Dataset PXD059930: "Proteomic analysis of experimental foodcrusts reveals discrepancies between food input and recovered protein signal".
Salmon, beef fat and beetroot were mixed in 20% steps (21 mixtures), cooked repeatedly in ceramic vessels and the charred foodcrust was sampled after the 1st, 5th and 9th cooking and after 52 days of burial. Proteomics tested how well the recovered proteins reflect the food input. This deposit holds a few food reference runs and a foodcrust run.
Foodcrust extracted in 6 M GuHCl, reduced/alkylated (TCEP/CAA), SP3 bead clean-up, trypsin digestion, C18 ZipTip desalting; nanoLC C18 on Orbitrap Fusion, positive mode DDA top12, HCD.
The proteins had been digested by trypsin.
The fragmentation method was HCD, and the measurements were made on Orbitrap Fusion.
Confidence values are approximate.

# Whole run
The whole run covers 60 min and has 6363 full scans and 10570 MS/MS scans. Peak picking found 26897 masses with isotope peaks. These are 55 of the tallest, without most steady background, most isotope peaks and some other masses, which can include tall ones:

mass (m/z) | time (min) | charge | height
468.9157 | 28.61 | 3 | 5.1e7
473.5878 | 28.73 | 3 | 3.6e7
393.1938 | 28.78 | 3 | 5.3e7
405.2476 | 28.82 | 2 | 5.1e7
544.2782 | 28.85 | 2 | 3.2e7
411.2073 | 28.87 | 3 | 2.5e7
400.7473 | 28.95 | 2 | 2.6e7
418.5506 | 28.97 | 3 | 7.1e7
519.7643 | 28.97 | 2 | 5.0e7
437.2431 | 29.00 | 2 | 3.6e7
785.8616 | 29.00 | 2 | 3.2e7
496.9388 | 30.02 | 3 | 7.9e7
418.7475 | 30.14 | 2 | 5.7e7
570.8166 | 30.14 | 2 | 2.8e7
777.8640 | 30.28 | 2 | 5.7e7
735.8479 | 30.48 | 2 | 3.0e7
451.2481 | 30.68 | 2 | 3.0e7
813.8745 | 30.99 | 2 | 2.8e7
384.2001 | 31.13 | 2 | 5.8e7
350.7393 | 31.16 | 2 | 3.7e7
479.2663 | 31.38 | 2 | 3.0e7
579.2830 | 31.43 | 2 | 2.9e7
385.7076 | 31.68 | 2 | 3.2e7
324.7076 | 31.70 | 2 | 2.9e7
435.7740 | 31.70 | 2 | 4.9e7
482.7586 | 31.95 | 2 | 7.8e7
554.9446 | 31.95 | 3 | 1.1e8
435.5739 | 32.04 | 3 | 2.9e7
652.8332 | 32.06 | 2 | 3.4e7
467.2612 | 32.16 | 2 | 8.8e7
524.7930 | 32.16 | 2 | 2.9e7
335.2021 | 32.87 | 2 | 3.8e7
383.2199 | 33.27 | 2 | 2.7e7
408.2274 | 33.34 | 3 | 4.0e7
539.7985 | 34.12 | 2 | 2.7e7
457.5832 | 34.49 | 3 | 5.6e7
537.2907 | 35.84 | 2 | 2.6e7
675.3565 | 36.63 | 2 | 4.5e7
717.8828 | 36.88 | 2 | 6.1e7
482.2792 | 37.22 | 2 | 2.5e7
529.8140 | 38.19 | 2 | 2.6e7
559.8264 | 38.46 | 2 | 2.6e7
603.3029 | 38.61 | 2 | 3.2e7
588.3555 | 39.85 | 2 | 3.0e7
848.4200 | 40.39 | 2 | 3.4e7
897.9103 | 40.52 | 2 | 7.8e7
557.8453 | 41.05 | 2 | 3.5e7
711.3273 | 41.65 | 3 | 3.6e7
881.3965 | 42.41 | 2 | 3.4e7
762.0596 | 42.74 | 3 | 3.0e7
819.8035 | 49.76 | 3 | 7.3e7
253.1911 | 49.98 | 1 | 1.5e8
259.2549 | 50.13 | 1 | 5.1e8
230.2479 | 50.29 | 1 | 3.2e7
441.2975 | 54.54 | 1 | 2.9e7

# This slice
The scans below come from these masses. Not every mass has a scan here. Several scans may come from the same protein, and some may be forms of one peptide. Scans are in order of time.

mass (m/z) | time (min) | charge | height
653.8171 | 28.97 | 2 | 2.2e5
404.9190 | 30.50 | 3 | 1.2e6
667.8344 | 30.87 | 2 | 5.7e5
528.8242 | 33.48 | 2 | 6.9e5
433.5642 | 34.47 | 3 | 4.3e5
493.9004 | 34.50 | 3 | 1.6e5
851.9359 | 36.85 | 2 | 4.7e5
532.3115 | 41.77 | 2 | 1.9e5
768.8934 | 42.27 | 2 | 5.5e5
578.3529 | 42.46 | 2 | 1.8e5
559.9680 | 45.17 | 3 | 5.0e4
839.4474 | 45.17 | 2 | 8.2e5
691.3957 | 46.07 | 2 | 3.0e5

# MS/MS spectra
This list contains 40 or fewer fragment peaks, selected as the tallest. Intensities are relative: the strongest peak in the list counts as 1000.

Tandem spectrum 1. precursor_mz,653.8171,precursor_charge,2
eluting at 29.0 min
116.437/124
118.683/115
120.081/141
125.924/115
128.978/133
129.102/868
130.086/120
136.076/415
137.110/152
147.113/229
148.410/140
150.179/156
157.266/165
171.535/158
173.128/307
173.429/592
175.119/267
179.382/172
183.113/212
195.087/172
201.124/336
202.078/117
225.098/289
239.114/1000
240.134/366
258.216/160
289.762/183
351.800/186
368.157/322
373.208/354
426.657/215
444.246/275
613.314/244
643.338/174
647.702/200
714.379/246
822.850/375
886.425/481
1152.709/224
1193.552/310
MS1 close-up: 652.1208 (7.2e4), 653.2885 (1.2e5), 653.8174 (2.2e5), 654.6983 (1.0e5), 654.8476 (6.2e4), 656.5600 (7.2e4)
Annotation: 147.113 y1 +K | 373.208 y3 +PE | 444.246 y4 +A | 643.338 y6 +AQ | 714.379 y7 +A | 886.425 y9 +GD | 1193.552 y12 +SGY | 201.124 b2 +IS | 129.102 y1-H2O | 130.086 y1-NH3 | 183.113 b2-H2O | 240.134 b3-H2O | 173.128 a2 | 136.076 Y immonium
ID: ISGYGDAAQAPEK
Confidence in the match: 0.99
Runners-up: none close
From: Acetyl-CoA C-acetyltransferase (BVRB_9g206140, A0A0J8EH11)

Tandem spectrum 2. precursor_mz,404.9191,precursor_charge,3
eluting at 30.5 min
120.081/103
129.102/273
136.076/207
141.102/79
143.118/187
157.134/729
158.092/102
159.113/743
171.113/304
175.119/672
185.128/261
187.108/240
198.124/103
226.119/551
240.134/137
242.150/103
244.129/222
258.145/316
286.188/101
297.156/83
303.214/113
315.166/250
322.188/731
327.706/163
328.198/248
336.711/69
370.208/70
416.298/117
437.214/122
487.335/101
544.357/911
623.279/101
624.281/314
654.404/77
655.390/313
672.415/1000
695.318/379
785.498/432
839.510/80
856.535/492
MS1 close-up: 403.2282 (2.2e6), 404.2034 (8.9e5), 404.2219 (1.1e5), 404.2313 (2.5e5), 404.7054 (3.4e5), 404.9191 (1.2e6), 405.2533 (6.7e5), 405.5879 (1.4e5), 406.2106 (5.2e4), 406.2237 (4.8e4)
Annotation: 175.119 y1 +R | 303.214 y2 +K | 416.298 y3 +L | 487.335 y4 +A | 544.357 y5 +G | 672.415 y6 +Q | 336.711 y6++ | 785.498 y7 +I | 856.535 y8 +A | 171.113 b2 +LG | 258.145 b3 +S | 158.092 y1-NH3 | 286.188 y2-NH3 | 655.390 y6-NH3 | 328.198 y6-NH3++ | 839.510 y8-NH3 | 240.134 b3-H2O | 143.118 a2 | 157.134 int. AI-CO | 159.113 int. SV-CO | 185.128 int. AI | 187.108 int. SV | 226.119 int. GSV-H2O | 242.150 int. IQ | 244.129 int. GSV | 315.166 int. GSVA | 370.208 int. AIQG
ID: LGSVAIQGALKR
Confidence in the match: 0.99
Runners-up: none close
From: Acetyl-CoA C-acetyltransferase (BVRB_9g206140, A0A0J8EH11)

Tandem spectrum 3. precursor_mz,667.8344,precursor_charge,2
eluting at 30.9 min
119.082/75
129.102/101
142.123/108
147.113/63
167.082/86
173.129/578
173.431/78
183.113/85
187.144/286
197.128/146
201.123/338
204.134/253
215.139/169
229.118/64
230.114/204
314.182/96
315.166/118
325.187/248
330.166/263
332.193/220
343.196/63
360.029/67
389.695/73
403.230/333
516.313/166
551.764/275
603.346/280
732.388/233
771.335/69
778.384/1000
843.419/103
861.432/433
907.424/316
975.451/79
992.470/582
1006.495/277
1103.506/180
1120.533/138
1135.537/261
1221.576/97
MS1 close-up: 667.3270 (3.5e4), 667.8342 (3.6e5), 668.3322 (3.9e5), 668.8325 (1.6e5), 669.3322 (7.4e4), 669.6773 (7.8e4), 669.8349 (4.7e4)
Annotation: none
ID: unidentified

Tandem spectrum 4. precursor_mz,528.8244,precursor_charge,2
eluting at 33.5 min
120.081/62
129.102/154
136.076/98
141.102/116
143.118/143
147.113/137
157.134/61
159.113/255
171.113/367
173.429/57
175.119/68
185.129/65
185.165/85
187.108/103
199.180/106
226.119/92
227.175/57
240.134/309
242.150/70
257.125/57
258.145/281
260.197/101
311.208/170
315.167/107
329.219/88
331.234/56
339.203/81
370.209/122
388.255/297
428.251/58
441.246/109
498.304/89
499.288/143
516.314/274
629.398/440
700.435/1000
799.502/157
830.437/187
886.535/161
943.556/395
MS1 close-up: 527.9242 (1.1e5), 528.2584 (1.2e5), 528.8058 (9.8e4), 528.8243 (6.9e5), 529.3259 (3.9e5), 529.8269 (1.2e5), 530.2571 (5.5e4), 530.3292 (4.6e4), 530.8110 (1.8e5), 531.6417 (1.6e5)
Relative to scan 2, this peptide measures about 156.10 Da lighter. Shared peaks include scan 2's b2 and b3. Shifted by that mass: scan 2's y2 to 147.113 (y1 here), y3 to 260.197 (y2 here), y4 to 331.234 (y3 here), y5 to 388.255 (y4 here), y6 to 516.314 (y5 here).
Annotation: 147.113 y1 +K | 260.197 y2 +L | 331.234 y3 +A | 388.255 y4 +G | 516.314 y5 +Q | 629.398 y6 +I | 700.435 y7 +A | 799.502 y8 +V | 886.535 y9 +S | 943.556 y10 +G | 171.113 b2 +LG | 258.145 b3 +S | 428.251 b5 +VA | 129.102 y1-H2O | 499.288 y5-NH3 | 240.134 b3-H2O | 339.203 b4-H2O | 143.118 a2 | 157.134 int. AI-CO | 159.113 int. SV-CO | 185.129 int. AI | 187.108 int. SV | 242.150 int. IQ | 257.125 int. QGA | 315.167 int. GSVA | 370.209 int. AIQG
ID: LGSVAIQGALK
Confidence in the match: 0.99
Runners-up: none close
From: Acetyl-CoA C-acetyltransferase (BVRB_9g206140, A0A0J8EH11)

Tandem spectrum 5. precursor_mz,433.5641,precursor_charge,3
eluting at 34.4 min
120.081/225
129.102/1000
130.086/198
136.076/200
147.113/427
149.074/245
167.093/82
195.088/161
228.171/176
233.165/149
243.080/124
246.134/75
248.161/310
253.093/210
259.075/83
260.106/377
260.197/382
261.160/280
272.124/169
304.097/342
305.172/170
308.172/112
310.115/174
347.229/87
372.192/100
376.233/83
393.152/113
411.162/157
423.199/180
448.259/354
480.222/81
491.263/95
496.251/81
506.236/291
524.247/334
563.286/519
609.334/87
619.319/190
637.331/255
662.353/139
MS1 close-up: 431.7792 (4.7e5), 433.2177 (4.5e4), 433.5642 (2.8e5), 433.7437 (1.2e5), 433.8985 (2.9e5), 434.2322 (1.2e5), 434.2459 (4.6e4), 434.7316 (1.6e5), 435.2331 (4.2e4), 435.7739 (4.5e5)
Annotation: 147.113 y1 +K | 260.197 y2 +L | 448.259 y4 +GM | 563.286 y5 +D | 662.353 y6 +V | 308.172 b3 +LGH | 423.199 b4 +D | 524.247 b5 +T | 637.331 b6 +L | 129.102 y1-H2O | 130.086 y1-NH3 | 506.236 b5-H2O | 619.319 b6-H2O | 496.251 a5 | 609.334 a6 | 272.124 int. VDG | 304.097 int. DGM | 310.115 int. GHD | 411.162 int. GHDT
ID: LGHDTLVDGMLK
Confidence in the match: 0.75
Runners-up: LGHDTIVDGMLK, probability 0.25
From: Acetyl-CoA C-acetyltransferase (BVRB_9g206140, A0A0J8EH11)

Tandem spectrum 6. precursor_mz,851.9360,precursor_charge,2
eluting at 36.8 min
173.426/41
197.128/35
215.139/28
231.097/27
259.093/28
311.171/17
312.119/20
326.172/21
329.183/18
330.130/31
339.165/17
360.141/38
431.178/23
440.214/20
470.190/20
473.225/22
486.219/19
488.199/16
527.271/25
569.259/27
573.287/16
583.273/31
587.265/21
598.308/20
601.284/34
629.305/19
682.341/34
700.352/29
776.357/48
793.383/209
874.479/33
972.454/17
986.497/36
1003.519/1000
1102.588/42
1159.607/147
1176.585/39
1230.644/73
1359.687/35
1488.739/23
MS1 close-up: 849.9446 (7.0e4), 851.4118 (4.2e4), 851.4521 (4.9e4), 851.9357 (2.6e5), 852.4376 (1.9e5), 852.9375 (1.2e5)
Annotation: 793.383 y6 | 1003.519 y8 +PI | 1102.588 y9 +V | 1159.607 y10 +G | 1230.644 y11 +A | 1359.687 y12 +E | 1488.739 y13 +E | 215.139 b2 +LT | 473.225 b4 +EE | 601.284 b6 +AG | 700.352 b7 +V | 776.357 y6-NH3 | 986.497 y8-NH3 | 197.128 b2-H2O | 326.172 b3-H2O | 583.273 b6-H2O | 682.341 b7-H2O | 573.287 a6 | 231.097 int. TE | 259.093 int. EE | 312.119 int. EEA-H2O | 330.130 int. EEA | 360.141 int. TEE | 431.178 int. TEEA
ID: LTEEAGVPIPTYQRE
Confidence in the match: 0.99
Runners-up: none close
From: Branched-chain-amino-acid aminotransferase-like protein 1 (BVRB_4g094530, A0A0J8BDS4)

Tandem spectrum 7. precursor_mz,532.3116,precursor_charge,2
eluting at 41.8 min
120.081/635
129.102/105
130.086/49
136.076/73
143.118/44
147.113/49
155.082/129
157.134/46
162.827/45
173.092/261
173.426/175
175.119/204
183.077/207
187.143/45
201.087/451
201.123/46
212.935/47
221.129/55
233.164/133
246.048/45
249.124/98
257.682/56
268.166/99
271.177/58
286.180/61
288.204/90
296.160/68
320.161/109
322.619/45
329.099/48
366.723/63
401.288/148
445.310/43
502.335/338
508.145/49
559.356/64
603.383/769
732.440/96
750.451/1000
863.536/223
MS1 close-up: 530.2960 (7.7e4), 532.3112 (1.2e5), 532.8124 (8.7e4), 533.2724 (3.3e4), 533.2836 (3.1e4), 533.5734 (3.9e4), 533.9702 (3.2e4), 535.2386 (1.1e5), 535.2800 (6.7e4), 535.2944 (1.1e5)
Annotation: 175.119 y1 +R | 288.204 y2 +I | 401.288 y3 +L | 502.335 y4 +T | 603.383 y5 +T | 750.451 y6 +F | 863.536 y7 +I | 201.087 b2 +EA | 271.177 y2-NH3 | 732.440 y6-H2O | 366.723 y6-H2O++ | 183.077 b2-H2O | 296.160 b3-H2O | 173.092 a2 | 221.129 int. FT-CO | 249.124 int. FT | 120.081 F immonium
ID: EAIFTTLIR
Confidence in the match: 0.99
Runners-up: none close
From: Branched-chain-amino-acid aminotransferase-like protein 1 (BVRB_4g094530, A0A0J8BDS4)

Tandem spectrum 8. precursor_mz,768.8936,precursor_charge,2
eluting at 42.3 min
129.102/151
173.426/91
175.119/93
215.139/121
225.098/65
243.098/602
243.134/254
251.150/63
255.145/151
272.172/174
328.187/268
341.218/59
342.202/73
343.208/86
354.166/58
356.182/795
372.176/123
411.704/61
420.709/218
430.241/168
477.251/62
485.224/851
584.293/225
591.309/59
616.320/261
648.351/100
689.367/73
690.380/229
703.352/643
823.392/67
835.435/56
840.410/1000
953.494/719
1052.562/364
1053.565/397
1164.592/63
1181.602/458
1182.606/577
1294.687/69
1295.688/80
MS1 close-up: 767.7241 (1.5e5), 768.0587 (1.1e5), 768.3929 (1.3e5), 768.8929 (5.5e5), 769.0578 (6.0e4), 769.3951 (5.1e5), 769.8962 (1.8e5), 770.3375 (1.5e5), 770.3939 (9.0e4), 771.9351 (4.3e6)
Annotation: 175.119 y1 +R | 272.172 y2 +P | 343.208 y3 +A | 430.241 y4 +S | 616.320 y5 +W | 703.352 y6 +S | 840.410 y7 +H | 420.709 y7++ | 953.494 y8 +I | 477.251 y8++ | 1052.562 y9 +V | 1181.602 y10 +E | 591.309 y10++ | 1294.687 y11 +I | 243.098 b2 +[Acetyl]-AE | 356.182 b3 +I | 485.224 b4 +E | 584.293 b5 +V | 255.145 y2-NH3 | 823.392 y7-NH3 | 411.704 y7-H2O++ | 328.187 a3 | 215.139 int. EI-CO | 225.098 int. HS | 243.134 int. EI | 251.150 int. IH | 342.202 int. IEV | 354.166 int. EIE-H2O | 372.176 int. EIE | 1053.565 y9 iso1 | 1182.606 y10 iso1 | 1295.688 y11 iso1
ID: [Acetyl]-AEIEVIHSWSAPR
Confidence in the match: 0.99
Runners-up: none close
From: Branched-chain-amino-acid aminotransferase-like protein 1 (BVRB_4g094530, A0A0J8BDS4)

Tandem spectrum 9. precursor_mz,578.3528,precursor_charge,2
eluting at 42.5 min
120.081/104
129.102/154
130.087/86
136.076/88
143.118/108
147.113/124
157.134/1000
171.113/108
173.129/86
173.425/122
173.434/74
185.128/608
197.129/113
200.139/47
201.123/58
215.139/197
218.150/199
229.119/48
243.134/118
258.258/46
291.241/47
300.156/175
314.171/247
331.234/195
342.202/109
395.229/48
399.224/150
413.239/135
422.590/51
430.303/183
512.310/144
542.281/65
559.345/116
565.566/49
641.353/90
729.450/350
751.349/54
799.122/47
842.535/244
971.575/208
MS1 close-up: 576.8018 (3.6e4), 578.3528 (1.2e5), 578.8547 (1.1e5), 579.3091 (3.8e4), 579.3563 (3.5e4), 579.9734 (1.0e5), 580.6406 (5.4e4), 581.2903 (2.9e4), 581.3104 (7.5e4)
Annotation: 147.113 y1 +K | 218.150 y2 +A | 331.234 y3 +I | 430.303 y4 +V | 559.345 y5 +E | 729.450 y7 +GL | 842.535 y8 +L | 971.575 y9 +E | 185.128 b2 +AL | 314.171 b3 +E | 129.102 y1-H2O | 130.087 y1-NH3 | 200.139 y2-H2O | 201.123 y2-NH3 | 157.134 a2 | 143.118 int. LG-CO | 171.113 int. LG | 215.139 int. LE-CO | 229.119 int. EV | 243.134 int. LE | 300.156 int. ELG | 342.202 int. LEV | 399.224 int. GLEV | 413.239 int. LELG
ID: ALELGLEVIAK
Confidence in the match: 0.99
Runners-up: none close
From: Acetyl-CoA C-acetyltransferase (BVRB_9g206140, A0A0J8EH11)

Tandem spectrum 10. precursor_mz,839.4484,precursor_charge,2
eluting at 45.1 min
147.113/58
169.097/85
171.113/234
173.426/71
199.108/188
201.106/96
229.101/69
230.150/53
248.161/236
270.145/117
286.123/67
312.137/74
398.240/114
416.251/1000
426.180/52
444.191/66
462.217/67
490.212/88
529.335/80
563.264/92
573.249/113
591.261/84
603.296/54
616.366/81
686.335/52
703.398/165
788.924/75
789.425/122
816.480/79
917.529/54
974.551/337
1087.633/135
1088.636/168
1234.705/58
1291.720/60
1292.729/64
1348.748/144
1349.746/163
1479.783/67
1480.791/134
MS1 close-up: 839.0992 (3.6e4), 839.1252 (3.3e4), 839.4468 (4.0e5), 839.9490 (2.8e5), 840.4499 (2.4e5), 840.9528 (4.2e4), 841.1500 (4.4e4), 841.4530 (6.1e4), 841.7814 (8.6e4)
Annotation: 147.113 y1 +K | 248.161 y2 +T | 416.251 y4 +PA | 529.335 y5 +L | 616.366 y6 +S | 703.398 y7 +S | 816.480 y8 +L | 917.529 y9 +T | 974.551 y10 +G | 1087.633 y11 +L | 1234.705 y12 +F | 1291.720 y13 +G | 1348.748 y14 +G | 1479.783 y15 +M | 788.924 y16++ +P | 199.108 b2 +TP | 444.191 b5 +MGG | 591.261 b6 +F | 230.150 y2-H2O | 398.240 y4-H2O | 312.137 b3-H2O | 426.180 b5-H2O | 573.249 b6-H2O | 686.335 b7-H2O | 171.113 a2 | 563.264 a6 | 169.097 int. PA | 201.106 int. PM-CO | 229.101 int. PM | 270.145 int. PAT | 286.123 int. PMG | 490.212 int. PMGGF | 603.296 int. PMGGFL | 789.425 y16++ iso1 | 1088.636 y11 iso1 | 1292.729 y13 iso1 | 1349.746 y14 iso1
ID: TPMGGFLGTLSSLPATK
Confidence in the match: 0.99
Runners-up: none close
From: Acetyl-CoA C-acetyltransferase (BVRB_9g206140, A0A0J8EH11)

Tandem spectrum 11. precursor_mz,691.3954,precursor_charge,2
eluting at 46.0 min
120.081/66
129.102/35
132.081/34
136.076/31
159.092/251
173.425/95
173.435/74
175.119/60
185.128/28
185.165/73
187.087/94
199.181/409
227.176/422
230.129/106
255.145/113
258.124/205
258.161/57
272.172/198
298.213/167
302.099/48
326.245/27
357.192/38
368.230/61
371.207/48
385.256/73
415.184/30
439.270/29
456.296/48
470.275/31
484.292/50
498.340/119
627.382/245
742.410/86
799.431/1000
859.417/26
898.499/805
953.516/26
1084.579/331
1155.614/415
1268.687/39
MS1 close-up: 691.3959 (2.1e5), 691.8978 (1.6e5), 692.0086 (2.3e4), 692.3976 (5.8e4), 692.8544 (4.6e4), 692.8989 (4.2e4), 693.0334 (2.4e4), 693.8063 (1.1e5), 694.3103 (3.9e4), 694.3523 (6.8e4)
Annotation: 175.119 y1 +R | 272.172 y2 +P | 385.256 y3 +L | 498.340 y4 +I | 627.382 y5 +E | 742.410 y6 +D | 799.431 y7 +G | 898.499 y8 +V | 1084.579 y9 +W | 1155.614 y10 +A | 227.176 b2 +LL | 298.213 b3 +A | 484.292 b4 +W | 255.145 y2-NH3 | 368.230 y3-NH3 | 199.181 a2 | 456.296 a4 | 185.128 int. LA | 230.129 int. AW-CO | 258.124 int. AW | 302.099 int. GDE | 357.192 int. AWV | 371.207 int. LAW | 415.184 int. GDEI | 470.275 int. LAWV | 159.092 W immonium
ID: LLAWVGDEILPR
Confidence in the match: 0.99
Runners-up: none close
From: Branched-chain-amino-acid aminotransferase-like protein 1 (BVRB_4g094530, A0A0J8BDS4)

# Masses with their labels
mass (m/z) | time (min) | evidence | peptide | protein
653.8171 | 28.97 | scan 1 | ISGYGDAAQAPEK | Acetyl-CoA C-acetyltransferase (A0A0J8EH11)
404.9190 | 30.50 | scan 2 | LGSVAIQGALKR | Acetyl-CoA C-acetyltransferase (A0A0J8EH11)
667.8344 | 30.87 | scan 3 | unassigned | -
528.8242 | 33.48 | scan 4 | LGSVAIQGALK | Acetyl-CoA C-acetyltransferase (A0A0J8EH11)
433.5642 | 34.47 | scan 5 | LGHDTLVDGMLK (I or L uncertain) | Acetyl-CoA C-acetyltransferase (A0A0J8EH11)
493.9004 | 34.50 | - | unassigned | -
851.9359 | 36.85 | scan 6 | LTEEAGVPIPTYQRE | Branched-chain-amino-acid aminotransferase-like protein 1 (A0A0J8BDS4)
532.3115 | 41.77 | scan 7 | EAIFTTLIR | Branched-chain-amino-acid aminotransferase-like protein 1 (A0A0J8BDS4)
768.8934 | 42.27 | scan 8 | [Acetyl]-AEIEVIHSWSAPR | Branched-chain-amino-acid aminotransferase-like protein 1 (A0A0J8BDS4)
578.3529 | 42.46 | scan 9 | ALELGLEVIAK | Acetyl-CoA C-acetyltransferase (A0A0J8EH11)
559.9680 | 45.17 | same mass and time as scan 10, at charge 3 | TPMGGFLGTLSSLPATK | Acetyl-CoA C-acetyltransferase (A0A0J8EH11)
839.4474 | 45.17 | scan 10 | TPMGGFLGTLSSLPATK | Acetyl-CoA C-acetyltransferase (A0A0J8EH11)
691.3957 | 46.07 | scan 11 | LLAWVGDEILPR | Branched-chain-amino-acid aminotransferase-like protein 1 (A0A0J8BDS4)

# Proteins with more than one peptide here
- Scans 1, 2, 4, 5, 9 and 10: 6 peptides of Acetyl-CoA C-acetyltransferase (BVRB_9g206140, A0A0J8EH11). These scans cover residues 23-51, 145-156 and 277-300 of its 405 residues.
- Scans 6, 7, 8 and 11: 4 peptides of Branched-chain-amino-acid aminotransferase-like protein 1 (BVRB_4g094530, A0A0J8BDS4). These scans cover residues 2-14, 262-273, 332-340 and 541-555 of its 555 residues.